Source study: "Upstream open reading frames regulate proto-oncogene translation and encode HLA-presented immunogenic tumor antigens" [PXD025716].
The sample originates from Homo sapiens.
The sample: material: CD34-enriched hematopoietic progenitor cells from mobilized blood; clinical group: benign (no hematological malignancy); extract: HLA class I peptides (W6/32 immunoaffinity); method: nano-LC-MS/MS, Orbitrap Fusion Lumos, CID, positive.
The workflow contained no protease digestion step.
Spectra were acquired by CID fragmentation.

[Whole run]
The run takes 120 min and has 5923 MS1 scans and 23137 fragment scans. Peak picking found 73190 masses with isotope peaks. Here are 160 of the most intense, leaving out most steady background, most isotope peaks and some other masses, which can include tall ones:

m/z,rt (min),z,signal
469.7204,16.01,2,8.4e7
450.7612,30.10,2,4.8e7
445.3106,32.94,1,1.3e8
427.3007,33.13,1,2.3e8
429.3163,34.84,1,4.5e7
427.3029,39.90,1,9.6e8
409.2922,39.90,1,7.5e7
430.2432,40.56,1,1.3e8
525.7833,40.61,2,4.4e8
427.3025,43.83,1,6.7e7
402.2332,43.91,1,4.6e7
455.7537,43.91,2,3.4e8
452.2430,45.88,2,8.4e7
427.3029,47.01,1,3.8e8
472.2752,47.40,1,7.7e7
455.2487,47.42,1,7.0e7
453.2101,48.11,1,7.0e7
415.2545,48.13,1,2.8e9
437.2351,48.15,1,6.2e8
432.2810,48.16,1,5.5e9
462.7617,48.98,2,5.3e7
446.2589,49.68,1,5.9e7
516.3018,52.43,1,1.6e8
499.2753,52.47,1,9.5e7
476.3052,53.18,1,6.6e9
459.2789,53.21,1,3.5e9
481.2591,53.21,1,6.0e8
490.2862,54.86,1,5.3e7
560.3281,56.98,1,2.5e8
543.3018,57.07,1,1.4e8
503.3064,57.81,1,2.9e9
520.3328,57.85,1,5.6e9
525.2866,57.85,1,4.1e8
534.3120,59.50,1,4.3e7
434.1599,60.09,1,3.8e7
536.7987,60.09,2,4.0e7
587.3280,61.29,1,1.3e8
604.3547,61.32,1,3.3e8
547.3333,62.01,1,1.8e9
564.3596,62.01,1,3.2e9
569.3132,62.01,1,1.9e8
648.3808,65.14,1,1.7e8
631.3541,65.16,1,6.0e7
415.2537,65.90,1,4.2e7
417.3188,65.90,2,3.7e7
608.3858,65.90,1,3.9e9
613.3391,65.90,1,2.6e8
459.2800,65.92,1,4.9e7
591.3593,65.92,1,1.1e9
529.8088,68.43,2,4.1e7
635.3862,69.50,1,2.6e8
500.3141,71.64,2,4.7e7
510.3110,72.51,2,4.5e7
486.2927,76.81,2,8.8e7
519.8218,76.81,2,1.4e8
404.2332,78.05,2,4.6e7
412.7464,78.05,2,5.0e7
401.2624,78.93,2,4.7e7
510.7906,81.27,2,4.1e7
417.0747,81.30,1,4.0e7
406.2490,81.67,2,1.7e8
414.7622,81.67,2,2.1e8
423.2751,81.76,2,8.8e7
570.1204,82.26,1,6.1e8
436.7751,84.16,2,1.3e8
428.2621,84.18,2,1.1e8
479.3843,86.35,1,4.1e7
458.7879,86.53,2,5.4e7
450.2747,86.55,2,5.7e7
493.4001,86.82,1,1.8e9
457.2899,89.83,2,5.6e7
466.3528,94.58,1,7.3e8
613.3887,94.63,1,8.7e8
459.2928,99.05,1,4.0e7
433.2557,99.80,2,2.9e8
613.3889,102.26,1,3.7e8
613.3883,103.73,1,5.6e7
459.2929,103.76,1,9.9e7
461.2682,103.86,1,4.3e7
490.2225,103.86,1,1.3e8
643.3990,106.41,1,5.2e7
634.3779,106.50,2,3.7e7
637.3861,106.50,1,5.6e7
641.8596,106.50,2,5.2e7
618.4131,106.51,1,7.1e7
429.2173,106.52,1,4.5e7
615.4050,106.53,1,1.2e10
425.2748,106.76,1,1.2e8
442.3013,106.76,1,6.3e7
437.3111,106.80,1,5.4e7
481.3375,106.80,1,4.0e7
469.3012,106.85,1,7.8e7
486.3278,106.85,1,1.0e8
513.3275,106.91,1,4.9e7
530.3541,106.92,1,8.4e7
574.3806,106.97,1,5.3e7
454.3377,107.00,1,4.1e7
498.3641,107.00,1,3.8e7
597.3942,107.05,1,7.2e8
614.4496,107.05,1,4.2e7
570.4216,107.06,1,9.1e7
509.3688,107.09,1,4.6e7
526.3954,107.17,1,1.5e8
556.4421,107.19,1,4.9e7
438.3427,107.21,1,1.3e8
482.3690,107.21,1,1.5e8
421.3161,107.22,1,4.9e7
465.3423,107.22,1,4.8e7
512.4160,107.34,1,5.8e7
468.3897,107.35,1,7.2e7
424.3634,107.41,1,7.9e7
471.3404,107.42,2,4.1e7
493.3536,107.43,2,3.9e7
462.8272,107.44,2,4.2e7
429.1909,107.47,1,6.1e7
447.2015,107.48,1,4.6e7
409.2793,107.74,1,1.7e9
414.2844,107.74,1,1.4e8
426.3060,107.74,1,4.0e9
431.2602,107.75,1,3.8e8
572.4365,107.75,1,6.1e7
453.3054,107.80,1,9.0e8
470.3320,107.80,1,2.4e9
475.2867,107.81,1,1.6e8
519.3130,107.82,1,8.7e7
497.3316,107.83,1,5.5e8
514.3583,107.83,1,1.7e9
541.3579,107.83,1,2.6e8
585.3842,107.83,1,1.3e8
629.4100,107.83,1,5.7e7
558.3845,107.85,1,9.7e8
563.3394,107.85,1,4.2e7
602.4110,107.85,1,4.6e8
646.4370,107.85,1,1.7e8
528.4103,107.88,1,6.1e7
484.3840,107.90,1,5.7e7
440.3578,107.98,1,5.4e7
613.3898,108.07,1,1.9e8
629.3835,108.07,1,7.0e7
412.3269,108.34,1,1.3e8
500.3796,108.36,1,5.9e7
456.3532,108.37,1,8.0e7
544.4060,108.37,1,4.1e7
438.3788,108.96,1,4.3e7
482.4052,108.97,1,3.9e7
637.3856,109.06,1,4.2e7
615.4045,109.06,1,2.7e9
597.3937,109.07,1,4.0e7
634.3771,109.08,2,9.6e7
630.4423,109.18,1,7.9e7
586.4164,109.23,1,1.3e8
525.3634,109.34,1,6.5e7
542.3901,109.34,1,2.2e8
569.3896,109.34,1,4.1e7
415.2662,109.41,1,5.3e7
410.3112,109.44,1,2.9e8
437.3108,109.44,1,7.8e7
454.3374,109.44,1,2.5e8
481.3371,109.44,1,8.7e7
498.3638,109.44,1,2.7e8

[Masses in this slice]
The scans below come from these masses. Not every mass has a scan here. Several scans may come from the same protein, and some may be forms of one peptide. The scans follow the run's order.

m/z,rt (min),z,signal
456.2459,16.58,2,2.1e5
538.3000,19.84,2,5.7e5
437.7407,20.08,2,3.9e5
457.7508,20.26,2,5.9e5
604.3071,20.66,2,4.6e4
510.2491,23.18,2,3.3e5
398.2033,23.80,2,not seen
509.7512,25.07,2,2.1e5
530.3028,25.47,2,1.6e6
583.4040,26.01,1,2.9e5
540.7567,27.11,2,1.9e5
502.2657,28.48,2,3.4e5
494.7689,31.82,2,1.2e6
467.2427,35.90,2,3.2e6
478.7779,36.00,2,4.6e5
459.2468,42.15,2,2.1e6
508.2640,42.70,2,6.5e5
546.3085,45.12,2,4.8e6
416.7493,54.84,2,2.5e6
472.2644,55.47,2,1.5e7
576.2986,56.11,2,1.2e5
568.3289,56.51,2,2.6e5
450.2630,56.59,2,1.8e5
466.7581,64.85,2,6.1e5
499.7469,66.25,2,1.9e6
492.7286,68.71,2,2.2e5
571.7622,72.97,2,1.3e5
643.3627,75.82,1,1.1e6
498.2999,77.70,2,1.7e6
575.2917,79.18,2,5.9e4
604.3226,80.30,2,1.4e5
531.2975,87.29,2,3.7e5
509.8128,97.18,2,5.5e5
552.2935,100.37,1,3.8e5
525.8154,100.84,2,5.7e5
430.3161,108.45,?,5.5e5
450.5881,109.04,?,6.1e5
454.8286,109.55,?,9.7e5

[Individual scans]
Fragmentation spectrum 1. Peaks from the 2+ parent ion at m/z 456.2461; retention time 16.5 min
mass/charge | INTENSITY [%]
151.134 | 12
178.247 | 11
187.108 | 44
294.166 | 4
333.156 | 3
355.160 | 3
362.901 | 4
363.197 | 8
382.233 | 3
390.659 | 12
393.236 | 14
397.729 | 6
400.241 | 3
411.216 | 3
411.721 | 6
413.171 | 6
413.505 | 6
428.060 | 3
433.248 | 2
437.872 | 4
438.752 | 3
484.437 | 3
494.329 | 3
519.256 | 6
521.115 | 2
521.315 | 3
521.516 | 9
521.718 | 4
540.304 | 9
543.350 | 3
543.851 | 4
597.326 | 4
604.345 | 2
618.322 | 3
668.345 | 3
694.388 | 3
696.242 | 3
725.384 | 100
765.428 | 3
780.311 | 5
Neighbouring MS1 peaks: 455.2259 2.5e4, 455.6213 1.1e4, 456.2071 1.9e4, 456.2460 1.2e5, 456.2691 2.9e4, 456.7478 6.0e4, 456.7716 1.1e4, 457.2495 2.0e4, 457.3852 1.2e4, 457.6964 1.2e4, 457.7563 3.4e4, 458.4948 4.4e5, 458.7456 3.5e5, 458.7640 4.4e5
Candidate peptides:
  RHVFGQPA (confident)
Interpreted peaks: 187.108 = y2, 519.256 = y5, 618.322 = y6, 294.166 = b2, 393.236 = b3, 540.304 = b4, 597.326 = b5, 725.384 = b6, 363.197 = b6²⁺, 411.721 = b7²⁺, 355.160 = y4-NH3, 333.156 = FGQ internal

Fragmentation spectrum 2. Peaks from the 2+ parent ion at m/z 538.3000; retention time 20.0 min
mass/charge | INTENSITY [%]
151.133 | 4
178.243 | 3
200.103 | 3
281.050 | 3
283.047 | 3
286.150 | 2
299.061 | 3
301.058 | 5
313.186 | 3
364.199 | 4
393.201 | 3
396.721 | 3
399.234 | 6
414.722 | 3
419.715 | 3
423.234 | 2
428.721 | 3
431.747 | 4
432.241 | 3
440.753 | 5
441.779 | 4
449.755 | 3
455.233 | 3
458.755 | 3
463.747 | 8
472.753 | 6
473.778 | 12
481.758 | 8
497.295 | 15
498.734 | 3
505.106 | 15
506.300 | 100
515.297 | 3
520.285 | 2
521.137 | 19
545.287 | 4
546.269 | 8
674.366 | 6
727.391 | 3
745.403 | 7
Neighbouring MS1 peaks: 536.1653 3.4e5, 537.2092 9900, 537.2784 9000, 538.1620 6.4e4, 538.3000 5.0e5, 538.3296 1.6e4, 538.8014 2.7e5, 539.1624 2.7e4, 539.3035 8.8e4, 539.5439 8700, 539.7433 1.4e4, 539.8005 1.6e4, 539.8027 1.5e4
Candidate peptides:
  ERIM(ox)KAQAL (confident)
Interpreted peaks: 473.778 = y8²⁺, 286.150 = b2, 399.234 = b3, 546.269 = b4, 674.366 = b5, 745.403 = b6, 472.753 = b8²⁺, 313.186 = y3-H2O, 441.779 = y8-CH4SO²⁺, 727.391 = b6-H2O, 364.199 = b6-H2O²⁺, 428.721 = b7-NH3²⁺, 463.747 = b8-H2O²⁺, 506.300 = precursor-CH4SO²⁺

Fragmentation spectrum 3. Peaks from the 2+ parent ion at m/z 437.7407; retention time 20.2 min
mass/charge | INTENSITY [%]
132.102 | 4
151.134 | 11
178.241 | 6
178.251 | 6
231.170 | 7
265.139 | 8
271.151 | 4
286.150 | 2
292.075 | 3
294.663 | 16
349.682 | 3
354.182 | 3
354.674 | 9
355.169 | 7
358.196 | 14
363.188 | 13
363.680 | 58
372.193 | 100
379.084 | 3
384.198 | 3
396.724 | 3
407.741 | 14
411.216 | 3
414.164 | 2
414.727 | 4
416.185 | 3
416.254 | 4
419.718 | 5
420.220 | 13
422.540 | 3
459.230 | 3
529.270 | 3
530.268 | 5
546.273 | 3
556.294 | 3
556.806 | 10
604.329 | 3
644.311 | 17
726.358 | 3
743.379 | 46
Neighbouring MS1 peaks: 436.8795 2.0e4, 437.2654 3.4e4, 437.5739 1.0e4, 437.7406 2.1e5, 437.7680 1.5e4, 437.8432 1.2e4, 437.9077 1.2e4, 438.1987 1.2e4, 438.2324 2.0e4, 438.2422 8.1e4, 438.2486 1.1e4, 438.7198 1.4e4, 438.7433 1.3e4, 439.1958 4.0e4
Candidate peptides:
  NRSTANVL (confident)
Interpreted peaks: 132.102 = y1, 231.170 = y2, 416.254 = y4, 604.329 = y6, 271.151 = b2, 459.230 = b4, 530.268 = b5, 644.311 = b6, 743.379 = b7, 372.193 = b7²⁺, 726.358 = b7-NH3, 363.188 = b7-H2O²⁺, 363.680 = b7-NH3²⁺

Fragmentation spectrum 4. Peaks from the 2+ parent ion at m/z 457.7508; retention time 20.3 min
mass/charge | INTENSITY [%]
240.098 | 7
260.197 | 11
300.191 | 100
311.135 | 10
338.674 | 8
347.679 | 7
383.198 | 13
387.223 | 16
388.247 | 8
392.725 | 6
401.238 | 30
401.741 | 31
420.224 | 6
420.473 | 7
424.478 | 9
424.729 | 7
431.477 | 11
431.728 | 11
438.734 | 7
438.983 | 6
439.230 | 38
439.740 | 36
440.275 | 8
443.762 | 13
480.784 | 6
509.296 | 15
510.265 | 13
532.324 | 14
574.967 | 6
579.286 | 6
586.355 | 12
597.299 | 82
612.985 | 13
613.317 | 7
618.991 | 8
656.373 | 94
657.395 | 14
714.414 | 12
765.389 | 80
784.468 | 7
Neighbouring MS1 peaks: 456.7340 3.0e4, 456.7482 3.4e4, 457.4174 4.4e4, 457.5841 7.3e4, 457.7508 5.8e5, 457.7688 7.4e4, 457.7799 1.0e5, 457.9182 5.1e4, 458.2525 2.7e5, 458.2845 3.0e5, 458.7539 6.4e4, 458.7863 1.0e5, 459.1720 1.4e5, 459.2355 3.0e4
Candidate peptides:
  EQAKASPAL (confident)
Interpreted peaks: 300.191 = y3, 387.223 = y4, 586.355 = y6, 657.395 = y7, 240.098 = b2-H2O, 311.135 = b3-H2O, 439.230 = b4-H2O, 510.265 = b5-H2O, 597.299 = b6-H2O, 347.679 = b7-H2O²⁺, 765.389 = b8-H2O, 383.198 = b8-H2O²⁺

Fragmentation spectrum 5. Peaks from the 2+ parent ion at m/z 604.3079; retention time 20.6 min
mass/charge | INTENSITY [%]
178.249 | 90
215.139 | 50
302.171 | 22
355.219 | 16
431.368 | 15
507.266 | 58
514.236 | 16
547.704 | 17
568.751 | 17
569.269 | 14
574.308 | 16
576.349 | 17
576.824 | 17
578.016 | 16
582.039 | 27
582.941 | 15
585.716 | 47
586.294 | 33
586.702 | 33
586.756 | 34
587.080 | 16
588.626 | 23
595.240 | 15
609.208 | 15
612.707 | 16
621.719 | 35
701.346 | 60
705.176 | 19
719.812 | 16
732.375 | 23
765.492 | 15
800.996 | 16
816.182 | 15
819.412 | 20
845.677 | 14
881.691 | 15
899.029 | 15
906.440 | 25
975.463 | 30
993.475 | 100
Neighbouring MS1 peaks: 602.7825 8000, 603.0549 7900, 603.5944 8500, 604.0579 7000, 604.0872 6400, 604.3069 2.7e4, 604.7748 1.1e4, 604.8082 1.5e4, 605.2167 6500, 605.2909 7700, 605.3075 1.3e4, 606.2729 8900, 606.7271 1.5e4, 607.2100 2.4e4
Candidate peptides:
  IHQQPQSSSPV (confident)
Interpreted peaks: 215.139 = y2, 302.171 = y3, 701.346 = y7, 507.266 = b4, 732.375 = b6, 819.412 = b7, 906.440 = b8, 993.475 = b9, 975.463 = b9-H2O

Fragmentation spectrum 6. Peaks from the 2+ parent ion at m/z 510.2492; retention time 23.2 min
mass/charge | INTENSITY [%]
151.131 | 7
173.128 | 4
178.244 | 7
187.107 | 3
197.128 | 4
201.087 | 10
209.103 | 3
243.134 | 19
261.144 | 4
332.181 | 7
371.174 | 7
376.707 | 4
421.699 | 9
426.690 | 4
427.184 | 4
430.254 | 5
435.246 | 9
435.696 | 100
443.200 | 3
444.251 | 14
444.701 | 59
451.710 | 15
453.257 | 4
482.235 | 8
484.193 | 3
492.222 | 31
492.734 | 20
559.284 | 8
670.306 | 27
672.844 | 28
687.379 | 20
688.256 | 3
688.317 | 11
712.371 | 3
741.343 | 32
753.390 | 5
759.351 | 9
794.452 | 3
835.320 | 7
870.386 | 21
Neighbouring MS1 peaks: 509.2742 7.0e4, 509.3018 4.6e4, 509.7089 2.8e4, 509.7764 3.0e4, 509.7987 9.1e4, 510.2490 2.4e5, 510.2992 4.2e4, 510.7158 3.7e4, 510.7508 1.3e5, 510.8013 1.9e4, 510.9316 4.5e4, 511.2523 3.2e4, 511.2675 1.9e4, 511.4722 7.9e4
Candidate peptides:
  EHHNGIAEL (confident)
Interpreted peaks: 261.144 = y2, 332.181 = y3, 753.390 = y7, 688.317 = b6, 759.351 = b7, 444.701 = b8²⁺, 243.134 = y2-H2O, 670.306 = b6-H2O, 741.343 = b7-H2O, 371.174 = b7-H2O²⁺, 870.386 = b8-H2O, 435.696 = b8-H2O²⁺, 201.087 = AE internal

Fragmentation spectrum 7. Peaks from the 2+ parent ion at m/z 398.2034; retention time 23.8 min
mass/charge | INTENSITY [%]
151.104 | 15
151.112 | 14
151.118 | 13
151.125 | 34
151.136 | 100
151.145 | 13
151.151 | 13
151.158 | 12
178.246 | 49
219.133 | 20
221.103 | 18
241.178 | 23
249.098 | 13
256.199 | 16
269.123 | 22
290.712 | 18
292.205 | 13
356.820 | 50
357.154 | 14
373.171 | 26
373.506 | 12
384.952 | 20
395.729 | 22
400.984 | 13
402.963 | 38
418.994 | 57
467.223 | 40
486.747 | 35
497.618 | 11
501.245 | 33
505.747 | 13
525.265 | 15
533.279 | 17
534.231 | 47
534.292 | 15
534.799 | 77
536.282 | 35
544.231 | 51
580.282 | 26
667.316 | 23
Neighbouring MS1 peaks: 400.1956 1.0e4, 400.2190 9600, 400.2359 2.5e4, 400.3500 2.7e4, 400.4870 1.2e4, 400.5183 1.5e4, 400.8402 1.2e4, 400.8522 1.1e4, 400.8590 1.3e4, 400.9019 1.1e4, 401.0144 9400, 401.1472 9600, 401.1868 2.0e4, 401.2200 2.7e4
Candidate peptides: no confident match

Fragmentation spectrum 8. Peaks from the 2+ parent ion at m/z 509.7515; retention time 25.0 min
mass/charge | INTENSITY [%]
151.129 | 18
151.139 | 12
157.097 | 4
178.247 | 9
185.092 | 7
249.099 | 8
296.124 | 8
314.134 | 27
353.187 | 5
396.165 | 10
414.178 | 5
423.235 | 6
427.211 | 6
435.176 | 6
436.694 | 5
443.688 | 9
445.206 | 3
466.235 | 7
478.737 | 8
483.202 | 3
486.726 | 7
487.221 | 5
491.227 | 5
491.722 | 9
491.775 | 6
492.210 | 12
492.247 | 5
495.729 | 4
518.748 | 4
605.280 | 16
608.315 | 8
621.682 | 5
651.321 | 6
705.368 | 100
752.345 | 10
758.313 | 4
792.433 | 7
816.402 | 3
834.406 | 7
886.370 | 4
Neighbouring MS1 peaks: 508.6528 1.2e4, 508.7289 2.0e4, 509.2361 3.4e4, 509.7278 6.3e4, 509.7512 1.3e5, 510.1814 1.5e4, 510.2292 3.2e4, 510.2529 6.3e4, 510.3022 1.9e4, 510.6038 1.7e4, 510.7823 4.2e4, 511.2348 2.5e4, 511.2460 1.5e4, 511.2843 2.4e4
Candidate peptides:
  SPEPGQRTF (confident)
Interpreted peaks: 423.235 = y3, 608.315 = y5, 705.368 = y6, 353.187 = y6²⁺, 834.406 = y7, 466.235 = y8²⁺, 185.092 = b2, 314.134 = b3, 427.211 = b8²⁺, 816.402 = y7-H2O, 296.124 = b3-H2O, 157.097 = a2

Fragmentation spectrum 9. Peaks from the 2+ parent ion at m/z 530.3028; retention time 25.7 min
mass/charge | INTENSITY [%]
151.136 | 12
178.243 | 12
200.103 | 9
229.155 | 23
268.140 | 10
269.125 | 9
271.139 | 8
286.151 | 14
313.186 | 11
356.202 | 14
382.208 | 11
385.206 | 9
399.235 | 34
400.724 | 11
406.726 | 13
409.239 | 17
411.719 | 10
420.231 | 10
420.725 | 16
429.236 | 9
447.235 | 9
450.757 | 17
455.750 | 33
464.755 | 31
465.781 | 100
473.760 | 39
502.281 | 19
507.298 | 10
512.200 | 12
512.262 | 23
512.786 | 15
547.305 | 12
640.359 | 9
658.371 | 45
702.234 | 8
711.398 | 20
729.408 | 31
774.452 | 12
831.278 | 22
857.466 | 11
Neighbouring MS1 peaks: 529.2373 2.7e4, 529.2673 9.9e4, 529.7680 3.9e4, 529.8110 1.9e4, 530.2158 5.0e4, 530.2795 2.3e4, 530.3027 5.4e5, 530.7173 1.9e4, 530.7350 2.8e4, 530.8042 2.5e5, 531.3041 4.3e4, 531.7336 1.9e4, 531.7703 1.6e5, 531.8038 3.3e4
Against scan 2, this peptide measures about 15.99 Da lighter. The peaks in common include that scan's b2 and b3. Moved by the same mass, divided by the ion's charge: scan 2's b5 to 658.371, b6 to 729.408, b8²⁺ to 464.755, y8²⁺ to 465.781.
Candidate peptides:
  ERIMKAQAL (confident)
Interpreted peaks: 774.452 = y7, 465.781 = y8²⁺, 286.151 = b2, 399.235 = b3, 658.371 = b5, 729.408 = b6, 857.466 = b7, 429.236 = b7²⁺, 464.755 = b8²⁺, 313.186 = y3-H2O, 385.206 = y4-NH3, 268.140 = b2-H2O, 269.125 = b2-NH3, 382.208 = b3-NH3, 512.262 = b4-H2O, 640.359 = b5-H2O, 711.398 = b6-H2O, 356.202 = b6-H2O²⁺, 420.231 = b7-H2O²⁺, 420.725 = b7-NH3²⁺, 455.750 = b8-H2O²⁺, 200.103 = AQ internal, 271.139 = AQA internal

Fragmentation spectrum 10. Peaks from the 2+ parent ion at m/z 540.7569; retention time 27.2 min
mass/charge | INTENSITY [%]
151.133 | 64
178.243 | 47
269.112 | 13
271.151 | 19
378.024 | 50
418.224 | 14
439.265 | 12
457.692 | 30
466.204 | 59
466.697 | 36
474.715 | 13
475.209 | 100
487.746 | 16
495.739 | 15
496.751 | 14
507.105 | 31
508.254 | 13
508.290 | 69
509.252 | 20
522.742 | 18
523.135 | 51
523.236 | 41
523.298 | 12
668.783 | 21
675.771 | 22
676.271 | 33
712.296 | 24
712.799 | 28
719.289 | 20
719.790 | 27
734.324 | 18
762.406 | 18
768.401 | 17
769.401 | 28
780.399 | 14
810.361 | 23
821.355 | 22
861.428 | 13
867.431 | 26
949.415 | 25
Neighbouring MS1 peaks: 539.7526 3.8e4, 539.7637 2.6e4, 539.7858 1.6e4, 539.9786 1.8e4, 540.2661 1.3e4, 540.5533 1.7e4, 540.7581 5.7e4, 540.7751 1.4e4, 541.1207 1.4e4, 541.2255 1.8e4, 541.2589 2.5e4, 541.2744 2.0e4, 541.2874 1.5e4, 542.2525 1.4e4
Candidate peptides:
  NRFSNDSQL (confident)
Interpreted peaks: 810.361 = y7, 271.151 = b2, 418.224 = b3, 734.324 = b6, 821.355 = b7, 949.415 = b8, 475.209 = b8²⁺, 466.204 = b8-H2O²⁺, 466.697 = b8-NH3²⁺

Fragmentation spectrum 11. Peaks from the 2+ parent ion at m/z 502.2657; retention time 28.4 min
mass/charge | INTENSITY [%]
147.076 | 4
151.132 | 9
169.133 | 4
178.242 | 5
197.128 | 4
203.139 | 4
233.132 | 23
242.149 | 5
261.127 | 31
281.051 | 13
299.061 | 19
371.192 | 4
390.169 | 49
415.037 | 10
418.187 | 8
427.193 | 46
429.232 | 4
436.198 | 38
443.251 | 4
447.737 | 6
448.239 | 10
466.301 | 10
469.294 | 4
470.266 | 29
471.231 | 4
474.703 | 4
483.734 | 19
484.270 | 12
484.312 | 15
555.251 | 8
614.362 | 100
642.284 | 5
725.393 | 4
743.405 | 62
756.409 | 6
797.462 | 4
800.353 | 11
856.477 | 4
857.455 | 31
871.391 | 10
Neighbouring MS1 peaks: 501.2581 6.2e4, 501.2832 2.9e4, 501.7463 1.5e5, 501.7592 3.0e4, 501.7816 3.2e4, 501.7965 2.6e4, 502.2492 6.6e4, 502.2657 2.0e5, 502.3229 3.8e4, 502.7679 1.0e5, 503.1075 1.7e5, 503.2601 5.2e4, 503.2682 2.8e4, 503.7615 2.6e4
Candidate peptides:
  M(ox)IEPRTLQ (confident)
Interpreted peaks: 147.076 = y1, 614.362 = y5, 743.405 = y6, 261.127 = b2, 390.169 = b3, 857.455 = b7, 429.232 = b7²⁺, 242.149 = y2-H2O, 725.393 = y6-H2O, 197.128 = b2-CH4SO, 233.132 = a2, 470.266 = precursor-CH4SO²⁺
Another precursor seems to contribute: DRDPASGTAL [z=2] - 203.139 = y2, 448.239 = y5, 555.251 = b5, 642.284 = b6, 800.353 = b8, 871.391 = b9

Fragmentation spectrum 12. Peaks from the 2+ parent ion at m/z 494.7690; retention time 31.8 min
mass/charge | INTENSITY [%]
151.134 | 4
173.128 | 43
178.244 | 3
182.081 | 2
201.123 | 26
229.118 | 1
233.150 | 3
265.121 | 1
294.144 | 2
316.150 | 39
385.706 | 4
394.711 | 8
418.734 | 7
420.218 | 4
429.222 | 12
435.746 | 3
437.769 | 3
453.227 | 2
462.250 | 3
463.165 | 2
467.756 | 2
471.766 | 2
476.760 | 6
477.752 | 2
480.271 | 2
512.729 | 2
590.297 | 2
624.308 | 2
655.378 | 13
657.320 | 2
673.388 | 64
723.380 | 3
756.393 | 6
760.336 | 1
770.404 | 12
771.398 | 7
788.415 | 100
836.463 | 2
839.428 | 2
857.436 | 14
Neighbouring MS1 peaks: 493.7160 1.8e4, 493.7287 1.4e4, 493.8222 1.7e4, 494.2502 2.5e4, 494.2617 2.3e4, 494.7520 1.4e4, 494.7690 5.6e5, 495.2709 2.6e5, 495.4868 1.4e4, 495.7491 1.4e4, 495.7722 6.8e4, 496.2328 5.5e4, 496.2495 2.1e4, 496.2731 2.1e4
Candidate peptides:
  SLDPKTNTL (confident)
Interpreted peaks: 233.150 = y2, 673.388 = y6, 788.415 = y7, 394.711 = y7²⁺, 201.123 = b2, 316.150 = b3, 756.393 = b7, 857.436 = b8, 429.222 = b8²⁺, 655.378 = y6-H2O, 770.404 = y7-H2O, 385.706 = y7-H2O²⁺, 839.428 = b8-H2O, 420.218 = b8-H2O²⁺, 173.128 = a2, 229.118 = LD internal

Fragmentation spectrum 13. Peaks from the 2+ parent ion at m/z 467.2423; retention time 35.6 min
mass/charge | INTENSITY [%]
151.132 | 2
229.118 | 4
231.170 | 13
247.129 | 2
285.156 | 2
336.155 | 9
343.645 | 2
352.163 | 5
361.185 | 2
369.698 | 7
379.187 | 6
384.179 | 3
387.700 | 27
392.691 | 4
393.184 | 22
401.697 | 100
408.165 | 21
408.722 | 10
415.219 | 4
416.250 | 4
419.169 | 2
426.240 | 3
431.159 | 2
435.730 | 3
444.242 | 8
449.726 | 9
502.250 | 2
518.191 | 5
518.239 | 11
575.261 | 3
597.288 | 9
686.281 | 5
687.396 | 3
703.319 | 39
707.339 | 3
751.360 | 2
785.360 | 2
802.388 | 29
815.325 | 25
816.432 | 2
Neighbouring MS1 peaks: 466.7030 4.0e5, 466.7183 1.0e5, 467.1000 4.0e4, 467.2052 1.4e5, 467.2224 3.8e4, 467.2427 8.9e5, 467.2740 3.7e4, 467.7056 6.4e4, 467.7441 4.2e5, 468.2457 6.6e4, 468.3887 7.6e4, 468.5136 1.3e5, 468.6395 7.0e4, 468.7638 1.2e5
Candidate peptides:
  DRM(ox)VGQVL (fairly confident)
Interpreted peaks: 231.170 = y2, 416.250 = y4, 419.169 = b3, 518.239 = b4, 575.261 = b5, 703.319 = b6, 352.163 = b6²⁺, 802.388 = b7, 401.697 = b7²⁺, 785.360 = b7-NH3, 392.691 = b7-H2O²⁺, 393.184 = b7-NH3²⁺, 285.156 = VGQ internal

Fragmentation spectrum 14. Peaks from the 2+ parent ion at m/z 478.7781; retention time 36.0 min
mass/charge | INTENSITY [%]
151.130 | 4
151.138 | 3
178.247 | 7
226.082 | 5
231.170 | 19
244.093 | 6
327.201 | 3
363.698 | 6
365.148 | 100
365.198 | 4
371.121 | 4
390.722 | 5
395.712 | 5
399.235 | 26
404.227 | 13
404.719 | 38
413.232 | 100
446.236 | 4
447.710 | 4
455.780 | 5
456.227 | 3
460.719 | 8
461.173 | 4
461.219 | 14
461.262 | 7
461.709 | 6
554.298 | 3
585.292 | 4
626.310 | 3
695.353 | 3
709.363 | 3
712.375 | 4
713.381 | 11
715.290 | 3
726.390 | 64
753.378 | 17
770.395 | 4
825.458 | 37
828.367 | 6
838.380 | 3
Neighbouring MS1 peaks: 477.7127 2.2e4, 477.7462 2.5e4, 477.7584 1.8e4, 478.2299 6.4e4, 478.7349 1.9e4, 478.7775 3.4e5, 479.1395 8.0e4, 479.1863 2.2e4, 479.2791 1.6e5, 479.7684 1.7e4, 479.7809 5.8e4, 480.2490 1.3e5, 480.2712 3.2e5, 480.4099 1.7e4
Candidate peptides:
  LRDQGGVVL (fairly confident)
Interpreted peaks: 231.170 = y2, 726.390 = b7, 363.698 = b7²⁺, 825.458 = b8, 413.232 = b8²⁺, 709.363 = b7-NH3, 404.227 = b8-H2O²⁺, 404.719 = b8-NH3²⁺, 244.093 = DQ internal

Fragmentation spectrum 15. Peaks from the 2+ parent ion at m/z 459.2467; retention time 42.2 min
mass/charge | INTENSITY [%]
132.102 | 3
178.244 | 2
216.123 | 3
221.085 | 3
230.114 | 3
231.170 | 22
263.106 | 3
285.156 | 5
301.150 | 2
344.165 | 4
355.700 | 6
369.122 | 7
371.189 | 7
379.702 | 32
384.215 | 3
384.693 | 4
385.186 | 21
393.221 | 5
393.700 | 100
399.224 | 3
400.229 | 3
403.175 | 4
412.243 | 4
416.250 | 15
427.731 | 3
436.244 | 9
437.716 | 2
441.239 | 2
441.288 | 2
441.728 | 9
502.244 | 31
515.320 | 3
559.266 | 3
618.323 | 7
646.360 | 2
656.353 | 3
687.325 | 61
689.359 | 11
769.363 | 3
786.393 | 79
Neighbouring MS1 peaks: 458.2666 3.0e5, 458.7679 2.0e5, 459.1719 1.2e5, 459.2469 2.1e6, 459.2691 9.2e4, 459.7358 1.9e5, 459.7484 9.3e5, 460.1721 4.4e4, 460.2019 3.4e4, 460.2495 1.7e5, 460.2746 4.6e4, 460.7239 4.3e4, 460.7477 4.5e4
Against scan 13, the neutral mass is about 15.99 Da lighter. Shared peaks include scan 13's y2 and y4. Moved by the same mass, divided by the ion's charge: that scan's b3 to 403.175, b4 to 502.244, b5 to 559.266, b6 to 687.325, b6²⁺ to 344.165.
Candidate peptides:
  DRMVGQVL (confident)
Interpreted peaks: 132.102 = y1, 231.170 = y2, 416.250 = y4, 515.320 = y5, 646.360 = y6, 403.175 = b3, 502.244 = b4, 559.266 = b5, 687.325 = b6, 344.165 = b6²⁺, 786.393 = b7, 393.700 = b7²⁺, 399.224 = y4-NH3, 393.221 = y7-NH3²⁺, 769.363 = b7-NH3, 384.693 = b7-H2O²⁺, 385.186 = b7-NH3²⁺, 285.156 = VGQ internal

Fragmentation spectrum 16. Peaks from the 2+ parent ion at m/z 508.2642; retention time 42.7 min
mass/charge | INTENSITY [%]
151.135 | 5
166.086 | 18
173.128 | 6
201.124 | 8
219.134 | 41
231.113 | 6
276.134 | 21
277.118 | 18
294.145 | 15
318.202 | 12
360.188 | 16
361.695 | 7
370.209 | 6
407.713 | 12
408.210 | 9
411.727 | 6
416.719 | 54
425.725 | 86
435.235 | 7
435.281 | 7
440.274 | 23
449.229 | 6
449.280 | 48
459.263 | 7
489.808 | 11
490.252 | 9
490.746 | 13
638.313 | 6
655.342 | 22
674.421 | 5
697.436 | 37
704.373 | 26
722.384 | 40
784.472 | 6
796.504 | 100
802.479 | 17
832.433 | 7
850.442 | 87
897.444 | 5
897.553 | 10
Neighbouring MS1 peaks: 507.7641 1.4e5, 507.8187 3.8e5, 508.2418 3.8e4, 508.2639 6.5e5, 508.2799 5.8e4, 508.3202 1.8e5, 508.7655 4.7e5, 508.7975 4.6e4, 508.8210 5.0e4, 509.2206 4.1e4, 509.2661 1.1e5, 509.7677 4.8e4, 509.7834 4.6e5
Candidate peptides:
  SPIHTSVQF (fairly confident)
Interpreted peaks: 166.086 = y1, 294.145 = y2, 435.235 = b4, 722.384 = b7, 361.695 = b7²⁺, 850.442 = b8, 425.725 = b8²⁺, 276.134 = y2-H2O, 277.118 = y2-NH3, 704.373 = b7-H2O, 832.433 = b8-H2O, 416.719 = b8-H2O²⁺
Another precursor seems to contribute: VLQRSLVTV [z=2] - 219.134 = y2, 318.202 = y3, 674.421 = y6, 697.436 = b6, 796.504 = b7, 802.479 = y7, 897.553 = b8

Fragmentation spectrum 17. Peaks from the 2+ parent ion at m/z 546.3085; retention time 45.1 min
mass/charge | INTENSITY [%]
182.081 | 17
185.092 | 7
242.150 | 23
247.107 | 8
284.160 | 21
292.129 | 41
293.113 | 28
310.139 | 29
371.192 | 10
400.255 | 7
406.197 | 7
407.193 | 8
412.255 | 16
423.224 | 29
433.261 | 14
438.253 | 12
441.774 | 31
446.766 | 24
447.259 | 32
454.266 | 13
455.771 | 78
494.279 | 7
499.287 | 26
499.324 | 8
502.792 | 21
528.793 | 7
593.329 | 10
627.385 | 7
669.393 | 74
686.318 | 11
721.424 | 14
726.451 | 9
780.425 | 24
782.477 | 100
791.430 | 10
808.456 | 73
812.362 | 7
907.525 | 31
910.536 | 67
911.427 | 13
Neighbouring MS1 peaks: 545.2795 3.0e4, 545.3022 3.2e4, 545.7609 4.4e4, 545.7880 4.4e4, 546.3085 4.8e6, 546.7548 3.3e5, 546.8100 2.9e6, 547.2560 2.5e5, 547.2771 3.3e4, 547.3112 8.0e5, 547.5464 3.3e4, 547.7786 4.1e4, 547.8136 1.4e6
Candidate peptides:
  SPVSKGILQY (confident)
Interpreted peaks: 182.081 = y1, 310.139 = y2, 423.224 = y3, 593.329 = y5, 721.424 = y6, 808.456 = y7, 907.525 = y8, 454.266 = y8²⁺, 502.792 = y9²⁺, 185.092 = b2, 284.160 = b3, 371.192 = b4, 499.287 = b5, 669.393 = b7, 782.477 = b8, 910.536 = b9, 455.771 = b9²⁺, 292.129 = y2-H2O, 293.113 = y2-NH3, 406.197 = y3-NH3, 791.430 = y7-NH3, 494.279 = y9-NH3²⁺, 446.766 = b9-H2O²⁺, 447.259 = b9-NH3²⁺, 242.150 = LQ internal, 412.255 = PVSK internal

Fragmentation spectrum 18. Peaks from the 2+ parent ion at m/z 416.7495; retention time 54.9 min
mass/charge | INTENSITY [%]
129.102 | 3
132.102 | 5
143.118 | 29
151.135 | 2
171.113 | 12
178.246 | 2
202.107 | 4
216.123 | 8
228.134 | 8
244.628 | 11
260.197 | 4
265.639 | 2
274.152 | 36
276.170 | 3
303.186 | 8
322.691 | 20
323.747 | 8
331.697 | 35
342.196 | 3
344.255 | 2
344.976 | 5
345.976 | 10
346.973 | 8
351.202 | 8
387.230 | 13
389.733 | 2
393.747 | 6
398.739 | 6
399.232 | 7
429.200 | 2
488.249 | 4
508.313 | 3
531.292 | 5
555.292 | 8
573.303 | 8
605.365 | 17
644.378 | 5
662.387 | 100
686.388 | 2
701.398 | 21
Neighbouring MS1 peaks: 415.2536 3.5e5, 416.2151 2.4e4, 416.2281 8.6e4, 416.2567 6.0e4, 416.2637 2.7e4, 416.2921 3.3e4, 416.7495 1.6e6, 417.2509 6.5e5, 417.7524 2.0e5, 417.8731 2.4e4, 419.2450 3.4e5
Candidate peptides:
  GLGPTFKL (confident)
Interpreted peaks: 132.102 = y1, 260.197 = y2, 508.313 = y4, 605.365 = y5, 303.186 = y5²⁺, 662.387 = y6, 331.697 = y6²⁺, 171.113 = b2, 228.134 = b3, 573.303 = b6, 701.398 = b7, 351.202 = b7²⁺, 644.378 = y6-H2O, 322.691 = y6-H2O²⁺, 555.292 = b6-H2O, 342.196 = b7-H2O²⁺, 143.118 = a2, 276.170 = FK internal

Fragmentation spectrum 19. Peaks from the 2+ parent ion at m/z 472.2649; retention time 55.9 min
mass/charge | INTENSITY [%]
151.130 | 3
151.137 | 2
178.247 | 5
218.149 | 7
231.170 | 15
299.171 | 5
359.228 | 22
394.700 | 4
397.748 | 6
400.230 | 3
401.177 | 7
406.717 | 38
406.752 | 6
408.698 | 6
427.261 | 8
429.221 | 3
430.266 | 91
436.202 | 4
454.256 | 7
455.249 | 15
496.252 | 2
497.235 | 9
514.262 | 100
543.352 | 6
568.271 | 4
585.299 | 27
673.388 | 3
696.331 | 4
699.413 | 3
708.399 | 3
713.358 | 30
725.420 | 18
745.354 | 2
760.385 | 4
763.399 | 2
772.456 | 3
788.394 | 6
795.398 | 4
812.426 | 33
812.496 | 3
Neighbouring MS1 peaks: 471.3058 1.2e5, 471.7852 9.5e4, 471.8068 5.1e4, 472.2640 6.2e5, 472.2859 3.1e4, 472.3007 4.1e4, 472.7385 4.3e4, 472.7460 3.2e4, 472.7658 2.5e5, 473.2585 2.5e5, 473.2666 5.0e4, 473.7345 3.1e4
Candidate peptides:
  SQANIAQVL (confident)
Interpreted peaks: 231.170 = y2, 359.228 = y3, 430.266 = y4, 543.352 = y5, 401.177 = b4, 514.262 = b5, 585.299 = b6, 713.358 = b7, 812.426 = b8, 496.252 = b5-H2O, 497.235 = b5-NH3, 568.271 = b6-NH3, 696.331 = b7-NH3, 795.398 = b8-NH3, 299.171 = ANI internal

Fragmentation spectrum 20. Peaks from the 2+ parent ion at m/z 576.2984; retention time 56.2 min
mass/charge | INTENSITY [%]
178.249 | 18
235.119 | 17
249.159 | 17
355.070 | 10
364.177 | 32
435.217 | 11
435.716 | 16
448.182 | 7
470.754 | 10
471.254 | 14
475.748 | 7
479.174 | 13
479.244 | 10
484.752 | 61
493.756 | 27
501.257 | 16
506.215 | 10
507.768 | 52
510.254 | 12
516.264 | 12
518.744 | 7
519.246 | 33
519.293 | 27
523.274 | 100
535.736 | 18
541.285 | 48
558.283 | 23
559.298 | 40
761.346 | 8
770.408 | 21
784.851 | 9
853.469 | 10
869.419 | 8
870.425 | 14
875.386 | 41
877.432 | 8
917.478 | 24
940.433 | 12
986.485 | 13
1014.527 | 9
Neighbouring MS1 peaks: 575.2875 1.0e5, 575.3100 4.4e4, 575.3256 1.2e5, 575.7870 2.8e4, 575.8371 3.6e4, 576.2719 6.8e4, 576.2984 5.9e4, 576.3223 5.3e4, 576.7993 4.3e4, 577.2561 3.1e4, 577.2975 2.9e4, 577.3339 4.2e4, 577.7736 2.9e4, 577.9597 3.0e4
Candidate peptides:
  HPFFKTIDF (confident)
Interpreted peaks: 770.408 = y6, 917.478 = y7, 1014.527 = y8, 507.768 = y8²⁺, 235.119 = b2, 493.756 = b8²⁺, 364.177 = b3-H2O, 853.469 = b7-H2O, 484.752 = b8-H2O²⁺

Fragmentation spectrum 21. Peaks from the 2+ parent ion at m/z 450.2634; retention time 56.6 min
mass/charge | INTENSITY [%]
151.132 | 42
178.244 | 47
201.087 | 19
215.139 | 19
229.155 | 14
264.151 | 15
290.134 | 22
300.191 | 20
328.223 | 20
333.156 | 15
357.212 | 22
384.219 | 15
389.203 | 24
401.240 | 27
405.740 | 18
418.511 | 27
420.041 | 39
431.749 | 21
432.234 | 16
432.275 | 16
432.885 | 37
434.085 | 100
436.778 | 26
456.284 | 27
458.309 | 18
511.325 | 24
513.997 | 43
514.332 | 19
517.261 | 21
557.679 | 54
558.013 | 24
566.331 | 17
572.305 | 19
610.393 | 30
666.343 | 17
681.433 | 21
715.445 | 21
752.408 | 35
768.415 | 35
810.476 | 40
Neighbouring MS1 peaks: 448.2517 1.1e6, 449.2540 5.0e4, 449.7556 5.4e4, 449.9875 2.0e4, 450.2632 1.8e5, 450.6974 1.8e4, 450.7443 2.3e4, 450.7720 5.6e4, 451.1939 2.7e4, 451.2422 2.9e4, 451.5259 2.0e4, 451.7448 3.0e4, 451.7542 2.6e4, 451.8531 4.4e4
Candidate peptides:
  TLIQSGPAL (fairly confident)
Interpreted peaks: 300.191 = y3, 357.212 = y4, 572.305 = y6, 215.139 = b2, 328.223 = b3, 456.284 = b4
Another precursor seems to contribute: ALVVQVAEA [z=2] - 290.134 = y3, 389.203 = y4, 511.325 = b5, 517.261 = y5, 610.393 = b6, 681.433 = b7, 810.476 = b8

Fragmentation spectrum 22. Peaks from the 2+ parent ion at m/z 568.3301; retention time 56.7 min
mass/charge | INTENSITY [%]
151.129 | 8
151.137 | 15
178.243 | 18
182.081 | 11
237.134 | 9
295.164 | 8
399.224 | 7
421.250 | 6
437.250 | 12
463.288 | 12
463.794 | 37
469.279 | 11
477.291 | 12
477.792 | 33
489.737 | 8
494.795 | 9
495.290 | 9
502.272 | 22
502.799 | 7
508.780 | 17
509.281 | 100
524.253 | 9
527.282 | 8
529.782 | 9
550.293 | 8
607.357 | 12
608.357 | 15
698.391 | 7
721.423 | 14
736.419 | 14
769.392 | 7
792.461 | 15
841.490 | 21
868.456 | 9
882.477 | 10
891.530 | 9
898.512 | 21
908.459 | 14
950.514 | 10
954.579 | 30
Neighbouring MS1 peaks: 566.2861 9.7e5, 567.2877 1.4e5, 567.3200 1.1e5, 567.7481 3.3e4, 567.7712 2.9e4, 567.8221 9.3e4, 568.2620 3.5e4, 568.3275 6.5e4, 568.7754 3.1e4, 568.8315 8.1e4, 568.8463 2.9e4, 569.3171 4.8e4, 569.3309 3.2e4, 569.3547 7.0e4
Candidate peptides:
  FPVAGQKLIY (confident)
Interpreted peaks: 182.081 = y1, 295.164 = y2, 721.423 = y6, 792.461 = y7, 891.530 = y8, 494.795 = y9²⁺, 841.490 = b8, 421.250 = b8²⁺, 954.579 = b9, 477.792 = b9²⁺, 469.279 = b9-NH3²⁺

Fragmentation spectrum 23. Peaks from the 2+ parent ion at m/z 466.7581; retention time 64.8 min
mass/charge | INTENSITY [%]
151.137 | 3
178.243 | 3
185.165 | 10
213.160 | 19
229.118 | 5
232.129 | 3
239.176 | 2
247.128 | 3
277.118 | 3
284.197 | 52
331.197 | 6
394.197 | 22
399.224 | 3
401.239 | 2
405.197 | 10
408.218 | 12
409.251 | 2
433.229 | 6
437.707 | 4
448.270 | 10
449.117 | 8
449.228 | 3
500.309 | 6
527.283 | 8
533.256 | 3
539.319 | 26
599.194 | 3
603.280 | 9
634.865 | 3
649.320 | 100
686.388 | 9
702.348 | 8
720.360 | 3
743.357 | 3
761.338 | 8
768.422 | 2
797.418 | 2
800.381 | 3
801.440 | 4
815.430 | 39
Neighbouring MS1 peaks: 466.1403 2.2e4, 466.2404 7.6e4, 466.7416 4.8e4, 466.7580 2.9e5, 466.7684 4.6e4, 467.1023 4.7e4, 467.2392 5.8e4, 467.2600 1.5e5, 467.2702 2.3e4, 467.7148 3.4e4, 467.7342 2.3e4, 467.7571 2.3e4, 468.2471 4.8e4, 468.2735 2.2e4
Candidate peptides:
  IVAPGTFEV (confident)
Interpreted peaks: 247.128 = y2, 394.197 = y3, 649.320 = y6, 720.360 = y7, 213.160 = b2, 284.197 = b3, 539.319 = b6, 686.388 = b7, 815.430 = b8, 229.118 = y2-H2O, 702.348 = y7-H2O, 797.418 = b8-H2O, 185.165 = a2, 277.118 = FE internal

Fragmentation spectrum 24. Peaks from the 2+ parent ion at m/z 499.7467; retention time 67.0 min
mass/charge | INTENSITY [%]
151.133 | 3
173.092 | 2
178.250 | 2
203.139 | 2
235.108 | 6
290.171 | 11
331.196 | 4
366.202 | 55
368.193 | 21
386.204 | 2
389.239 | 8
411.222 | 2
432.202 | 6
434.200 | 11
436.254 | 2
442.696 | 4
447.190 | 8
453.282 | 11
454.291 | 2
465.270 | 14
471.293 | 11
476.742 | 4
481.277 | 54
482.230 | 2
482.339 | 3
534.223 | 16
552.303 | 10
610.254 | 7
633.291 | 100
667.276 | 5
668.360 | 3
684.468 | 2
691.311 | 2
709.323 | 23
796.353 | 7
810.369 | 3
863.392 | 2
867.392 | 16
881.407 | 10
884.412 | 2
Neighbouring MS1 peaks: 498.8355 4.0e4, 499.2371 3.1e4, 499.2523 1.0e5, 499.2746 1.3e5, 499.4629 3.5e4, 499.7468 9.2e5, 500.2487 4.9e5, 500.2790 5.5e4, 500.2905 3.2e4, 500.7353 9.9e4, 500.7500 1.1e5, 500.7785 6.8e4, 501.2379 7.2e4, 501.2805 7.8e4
Candidate peptides:
  SVMEYVTAV (confident)
Interpreted peaks: 290.171 = y3, 389.239 = y4, 552.303 = y5, 447.190 = b4, 610.254 = b5, 709.323 = b6, 810.369 = b7, 881.407 = b8, 691.311 = b6-H2O, 863.392 = b8-H2O

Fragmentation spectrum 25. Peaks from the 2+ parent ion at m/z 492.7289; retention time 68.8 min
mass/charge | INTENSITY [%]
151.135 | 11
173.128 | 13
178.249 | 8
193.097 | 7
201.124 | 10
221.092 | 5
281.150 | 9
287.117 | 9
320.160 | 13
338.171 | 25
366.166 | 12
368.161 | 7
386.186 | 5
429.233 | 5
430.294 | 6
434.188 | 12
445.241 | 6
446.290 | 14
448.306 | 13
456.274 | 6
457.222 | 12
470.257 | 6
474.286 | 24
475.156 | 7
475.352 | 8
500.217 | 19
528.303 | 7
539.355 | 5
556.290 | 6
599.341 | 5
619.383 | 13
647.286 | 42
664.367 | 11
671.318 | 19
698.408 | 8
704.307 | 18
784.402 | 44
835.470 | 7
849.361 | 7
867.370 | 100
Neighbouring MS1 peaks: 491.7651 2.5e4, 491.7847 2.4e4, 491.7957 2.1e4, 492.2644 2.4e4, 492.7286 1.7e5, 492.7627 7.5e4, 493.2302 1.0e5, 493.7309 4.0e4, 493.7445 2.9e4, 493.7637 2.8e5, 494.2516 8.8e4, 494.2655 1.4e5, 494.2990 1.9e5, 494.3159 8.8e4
Candidate peptides:
  VMGPDFGYV (confident)
Interpreted peaks: 281.150 = y2, 338.171 = y3, 500.217 = b5, 647.286 = b6, 704.307 = b7, 867.370 = b8, 320.160 = y3-H2O, 849.361 = b8-H2O, 368.161 = FGY internal
Another precursor seems to contribute: SLLDVAVHM [z=2] - 201.124 = b2, 287.117 = y2, 386.186 = y3, 429.233 = b4, 457.222 = y4, 528.303 = b5, 556.290 = y5, 599.341 = b6, 671.318 = y6, 698.408 = b7, 784.402 = y7, 835.470 = b8

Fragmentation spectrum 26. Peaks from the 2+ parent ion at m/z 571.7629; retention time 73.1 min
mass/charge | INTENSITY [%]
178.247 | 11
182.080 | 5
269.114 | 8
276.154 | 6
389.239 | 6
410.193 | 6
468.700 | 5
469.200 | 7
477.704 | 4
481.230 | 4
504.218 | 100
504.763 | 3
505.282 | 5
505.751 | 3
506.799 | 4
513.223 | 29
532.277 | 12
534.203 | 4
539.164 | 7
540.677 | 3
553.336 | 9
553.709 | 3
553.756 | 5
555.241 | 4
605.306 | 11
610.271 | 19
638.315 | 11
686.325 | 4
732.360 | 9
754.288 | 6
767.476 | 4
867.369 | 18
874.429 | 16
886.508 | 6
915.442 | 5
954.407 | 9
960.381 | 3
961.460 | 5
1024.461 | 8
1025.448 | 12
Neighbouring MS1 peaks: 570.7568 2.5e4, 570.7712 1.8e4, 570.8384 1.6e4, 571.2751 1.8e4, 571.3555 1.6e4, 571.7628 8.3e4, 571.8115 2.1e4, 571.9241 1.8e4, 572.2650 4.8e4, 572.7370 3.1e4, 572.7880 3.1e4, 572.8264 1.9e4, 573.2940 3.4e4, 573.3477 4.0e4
Candidate peptides:
  YQM(ox)WELSAV (confident)
Interpreted peaks: 276.154 = y3, 389.239 = y4, 754.288 = b5, 867.369 = b6, 954.407 = b7, 1025.448 = b8, 961.460 = y8-H2O

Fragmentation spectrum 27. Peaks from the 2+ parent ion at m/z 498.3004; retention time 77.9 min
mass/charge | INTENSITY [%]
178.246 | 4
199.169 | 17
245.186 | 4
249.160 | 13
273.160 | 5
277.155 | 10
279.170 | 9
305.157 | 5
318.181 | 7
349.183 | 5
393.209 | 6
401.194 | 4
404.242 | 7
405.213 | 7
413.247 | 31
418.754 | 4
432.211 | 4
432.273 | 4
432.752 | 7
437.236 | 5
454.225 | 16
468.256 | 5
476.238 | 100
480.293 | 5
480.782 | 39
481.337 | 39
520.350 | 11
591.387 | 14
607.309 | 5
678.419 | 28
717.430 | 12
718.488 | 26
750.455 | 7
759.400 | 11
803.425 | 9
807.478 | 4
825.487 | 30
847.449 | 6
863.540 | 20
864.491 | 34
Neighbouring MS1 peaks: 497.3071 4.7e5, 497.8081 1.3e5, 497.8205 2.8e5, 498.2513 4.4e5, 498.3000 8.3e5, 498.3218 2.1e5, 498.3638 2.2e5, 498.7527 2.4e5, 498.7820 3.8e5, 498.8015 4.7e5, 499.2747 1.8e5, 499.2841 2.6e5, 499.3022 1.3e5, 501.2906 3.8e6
Candidate peptides:
  GLFSAKLFL (confident)
Interpreted peaks: 279.170 = y2, 520.350 = y4, 591.387 = y5, 678.419 = y6, 825.487 = y7, 413.247 = y7²⁺, 318.181 = b3, 405.213 = b4, 717.430 = b7, 864.491 = b8, 432.752 = b8²⁺, 807.478 = y7-H2O, 404.242 = y7-H2O²⁺

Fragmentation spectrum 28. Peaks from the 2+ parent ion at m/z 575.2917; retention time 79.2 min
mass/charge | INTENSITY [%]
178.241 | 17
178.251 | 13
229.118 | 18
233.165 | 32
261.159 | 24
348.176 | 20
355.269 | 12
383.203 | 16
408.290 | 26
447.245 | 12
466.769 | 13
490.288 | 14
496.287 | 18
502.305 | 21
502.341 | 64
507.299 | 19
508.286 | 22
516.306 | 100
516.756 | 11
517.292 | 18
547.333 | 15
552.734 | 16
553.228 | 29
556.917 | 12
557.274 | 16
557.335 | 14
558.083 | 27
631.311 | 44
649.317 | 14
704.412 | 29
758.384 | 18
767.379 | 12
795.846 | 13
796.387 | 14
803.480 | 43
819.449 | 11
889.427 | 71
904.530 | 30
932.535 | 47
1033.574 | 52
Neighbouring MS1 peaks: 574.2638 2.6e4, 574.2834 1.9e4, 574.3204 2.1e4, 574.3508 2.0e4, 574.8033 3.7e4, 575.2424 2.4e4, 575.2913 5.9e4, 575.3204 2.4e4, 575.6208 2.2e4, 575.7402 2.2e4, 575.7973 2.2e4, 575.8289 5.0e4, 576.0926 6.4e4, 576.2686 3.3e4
Candidate peptides:
  FLMDFIHQV (confident)
Interpreted peaks: 383.203 = y3, 496.287 = y4, 758.384 = y6, 889.427 = y7, 261.159 = b2, 767.379 = b6, 516.756 = b8²⁺, 229.118 = y2-NH3, 233.165 = a2

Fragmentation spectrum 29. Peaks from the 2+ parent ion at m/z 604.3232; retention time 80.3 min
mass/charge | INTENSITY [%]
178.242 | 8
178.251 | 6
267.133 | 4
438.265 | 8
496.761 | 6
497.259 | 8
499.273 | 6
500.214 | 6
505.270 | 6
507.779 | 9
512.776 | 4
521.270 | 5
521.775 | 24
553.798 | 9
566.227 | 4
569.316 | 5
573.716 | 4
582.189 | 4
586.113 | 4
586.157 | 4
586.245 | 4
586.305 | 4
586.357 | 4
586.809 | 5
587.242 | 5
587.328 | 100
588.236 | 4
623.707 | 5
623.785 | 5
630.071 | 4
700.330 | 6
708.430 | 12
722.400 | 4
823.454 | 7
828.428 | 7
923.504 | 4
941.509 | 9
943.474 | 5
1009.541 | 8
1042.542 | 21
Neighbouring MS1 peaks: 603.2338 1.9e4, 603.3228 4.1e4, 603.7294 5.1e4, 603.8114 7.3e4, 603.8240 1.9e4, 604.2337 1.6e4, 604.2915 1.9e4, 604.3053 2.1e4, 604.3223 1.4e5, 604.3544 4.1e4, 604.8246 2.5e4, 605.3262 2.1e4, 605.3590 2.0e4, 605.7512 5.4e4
Candidate peptides:
  TPWDSIKLTF (confident)
Interpreted peaks: 267.133 = y2, 708.430 = y6, 823.454 = y7, 1009.541 = y8, 505.270 = y8²⁺, 553.798 = y9²⁺, 500.214 = b4, 587.242 = b5, 700.330 = b6, 828.428 = b7, 941.509 = b8, 1042.542 = b9, 521.775 = b9²⁺, 496.761 = y8-NH3²⁺, 923.504 = b8-H2O, 512.776 = b9-H2O²⁺

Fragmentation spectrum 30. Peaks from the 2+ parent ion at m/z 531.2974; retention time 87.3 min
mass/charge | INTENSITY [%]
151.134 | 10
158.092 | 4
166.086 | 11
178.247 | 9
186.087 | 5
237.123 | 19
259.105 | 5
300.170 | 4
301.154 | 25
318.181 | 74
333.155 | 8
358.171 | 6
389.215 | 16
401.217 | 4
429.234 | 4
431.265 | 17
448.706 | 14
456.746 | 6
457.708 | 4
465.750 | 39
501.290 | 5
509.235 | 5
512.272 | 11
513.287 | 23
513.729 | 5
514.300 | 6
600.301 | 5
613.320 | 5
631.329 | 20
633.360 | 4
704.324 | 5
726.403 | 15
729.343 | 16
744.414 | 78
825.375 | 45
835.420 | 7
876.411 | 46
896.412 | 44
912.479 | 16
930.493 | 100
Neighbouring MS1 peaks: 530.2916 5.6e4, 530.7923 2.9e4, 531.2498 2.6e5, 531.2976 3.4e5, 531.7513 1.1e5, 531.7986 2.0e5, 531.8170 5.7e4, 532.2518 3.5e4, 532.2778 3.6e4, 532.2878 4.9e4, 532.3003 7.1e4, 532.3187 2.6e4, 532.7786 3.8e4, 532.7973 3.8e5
Candidate peptides:
  ILSDTTLWL (confident)
Interpreted peaks: 318.181 = y2, 431.265 = y3, 633.360 = y5, 835.420 = y7, 429.234 = b4, 631.329 = b6, 744.414 = b7, 930.493 = b8, 300.170 = y2-H2O, 514.300 = y4-H2O, 512.272 = b5-H2O, 613.320 = b6-H2O, 726.403 = b7-H2O, 912.479 = b8-H2O, 401.217 = TLW internal

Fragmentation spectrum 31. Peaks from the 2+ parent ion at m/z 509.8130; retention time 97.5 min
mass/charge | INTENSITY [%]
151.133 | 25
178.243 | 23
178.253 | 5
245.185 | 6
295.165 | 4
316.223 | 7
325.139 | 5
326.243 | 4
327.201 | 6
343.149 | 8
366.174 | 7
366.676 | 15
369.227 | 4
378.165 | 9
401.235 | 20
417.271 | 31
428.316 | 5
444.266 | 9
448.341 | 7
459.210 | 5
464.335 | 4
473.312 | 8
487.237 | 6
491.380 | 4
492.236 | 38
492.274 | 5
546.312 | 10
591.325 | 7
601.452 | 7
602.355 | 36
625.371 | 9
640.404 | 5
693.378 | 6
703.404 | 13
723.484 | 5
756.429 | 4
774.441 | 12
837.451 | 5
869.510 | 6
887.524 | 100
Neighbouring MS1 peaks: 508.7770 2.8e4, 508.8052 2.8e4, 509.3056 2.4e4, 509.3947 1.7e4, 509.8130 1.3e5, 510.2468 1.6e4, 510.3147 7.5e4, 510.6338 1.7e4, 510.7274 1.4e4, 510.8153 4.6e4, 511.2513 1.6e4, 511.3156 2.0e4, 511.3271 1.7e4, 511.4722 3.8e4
Candidate peptides:
  VLLFETALL (confident)
Interpreted peaks: 245.185 = y2, 316.223 = y3, 417.271 = y4, 546.312 = y5, 693.378 = y6, 326.243 = b3, 473.312 = b4, 602.355 = b5, 703.404 = b6, 774.441 = b7, 887.524 = b8, 756.429 = b7-H2O, 869.510 = b8-H2O, 378.165 = FET internal

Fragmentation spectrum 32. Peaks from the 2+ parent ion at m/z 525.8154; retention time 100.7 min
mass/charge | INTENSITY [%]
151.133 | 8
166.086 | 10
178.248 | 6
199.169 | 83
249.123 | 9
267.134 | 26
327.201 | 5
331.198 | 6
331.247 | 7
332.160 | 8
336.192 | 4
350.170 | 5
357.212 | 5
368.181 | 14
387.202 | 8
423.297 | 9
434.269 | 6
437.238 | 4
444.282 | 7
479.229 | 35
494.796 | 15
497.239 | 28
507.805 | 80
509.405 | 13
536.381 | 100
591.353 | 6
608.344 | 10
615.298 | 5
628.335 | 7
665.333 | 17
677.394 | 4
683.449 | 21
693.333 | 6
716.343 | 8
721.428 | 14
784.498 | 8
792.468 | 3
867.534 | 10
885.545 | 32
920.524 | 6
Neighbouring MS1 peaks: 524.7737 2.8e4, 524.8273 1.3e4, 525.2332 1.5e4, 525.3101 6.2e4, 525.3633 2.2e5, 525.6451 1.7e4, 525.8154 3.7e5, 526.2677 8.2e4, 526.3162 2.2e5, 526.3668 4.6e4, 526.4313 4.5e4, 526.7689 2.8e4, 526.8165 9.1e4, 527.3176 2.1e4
Candidate peptides:
  LPVIIFTTF (confident)
Interpreted peaks: 166.086 = y1, 267.134 = y2, 368.181 = y3, 628.335 = y5, 423.297 = b4, 536.381 = b5, 683.449 = b6, 784.498 = b7, 885.545 = b8, 249.123 = y2-H2O, 350.170 = y3-H2O, 497.239 = y4-H2O, 867.534 = b8-H2O

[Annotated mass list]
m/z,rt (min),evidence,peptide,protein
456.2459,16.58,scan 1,RHVFGQPA,CORO1A
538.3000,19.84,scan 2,ERIM(ox)KAQAL,HSP90AB1 (or a close relative)
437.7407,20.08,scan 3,NRSTANVL,RSF1
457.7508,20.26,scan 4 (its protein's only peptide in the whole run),EQAKASPAL,STAM (rests on one peptide)
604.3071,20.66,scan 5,IHQQPQSSSPV,PXN
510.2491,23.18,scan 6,EHHNGIAEL,PPP2R5C (or a close relative)
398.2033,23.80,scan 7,not assigned,-
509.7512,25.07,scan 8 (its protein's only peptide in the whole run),SPEPGQRTF,BACH1 (rests on one peptide)
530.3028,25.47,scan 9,ERIMKAQAL,HSP90AB1 (or a close relative)
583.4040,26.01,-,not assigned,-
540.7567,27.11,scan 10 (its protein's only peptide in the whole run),NRFSNDSQL,RNF115 (rests on one peptide)
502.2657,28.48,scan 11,M(ox)IEPRTLQ,RPS16
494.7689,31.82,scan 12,SLDPKTNTL,AAMP
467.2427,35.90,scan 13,DRM(ox)VGQVL,EIF2S3
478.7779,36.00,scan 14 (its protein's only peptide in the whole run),LRDQGGVVL,BRD1 (rests on one peptide)
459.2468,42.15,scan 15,DRMVGQVL,EIF2S3
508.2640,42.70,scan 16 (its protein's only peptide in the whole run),SPIHTSVQF,CALCOCO1 (rests on one peptide)
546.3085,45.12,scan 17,SPVSKGILQY,RRM1
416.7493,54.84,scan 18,GLGPTFKL,BBS1
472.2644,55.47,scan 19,SQANIAQVL,AP1B1 (or a close relative)
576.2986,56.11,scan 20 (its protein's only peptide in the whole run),HPFFKTIDF,LATS1 (rests on one peptide)
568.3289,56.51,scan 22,FPVAGQKLIY,RAD23B (or a close relative)
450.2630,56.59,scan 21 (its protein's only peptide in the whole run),TLIQSGPAL,NCOA5 (rests on one peptide)
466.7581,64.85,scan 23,IVAPGTFEV,ILF2
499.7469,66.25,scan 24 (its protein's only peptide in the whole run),SVMEYVTAV,KANSL3 (rests on one peptide)
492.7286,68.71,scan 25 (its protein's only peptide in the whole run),VMGPDFGYV,PADI4 (rests on one peptide)
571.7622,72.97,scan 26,YQM(ox)WELSAV,ANXA6
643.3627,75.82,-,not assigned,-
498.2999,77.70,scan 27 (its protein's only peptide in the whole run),GLFSAKLFL,GAPVD1 (rests on one peptide)
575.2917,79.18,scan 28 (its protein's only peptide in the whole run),FLMDFIHQV,NUP133 (rests on one peptide)
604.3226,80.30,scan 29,TPWDSIKLTF,ERMP1
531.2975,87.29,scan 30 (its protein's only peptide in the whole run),ILSDTTLWL,PDXDC1 (or a close relative) (rests on one peptide)
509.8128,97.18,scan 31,VLLFETALL,HSP90AB1 (or a close relative)
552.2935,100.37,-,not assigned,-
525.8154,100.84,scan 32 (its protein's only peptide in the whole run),LPVIIFTTF,ATP6V0E2 (rests on one peptide)
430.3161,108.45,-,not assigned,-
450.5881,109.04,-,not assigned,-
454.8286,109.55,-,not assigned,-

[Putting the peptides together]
- Scans 2, 9 and 31: 2 peptides of Heat shock protein HSP 90-beta (HSP90AB1, P08238). These scans cover residues 603-611 and 656-664 of its 724 residues. Each could also come from a close relative.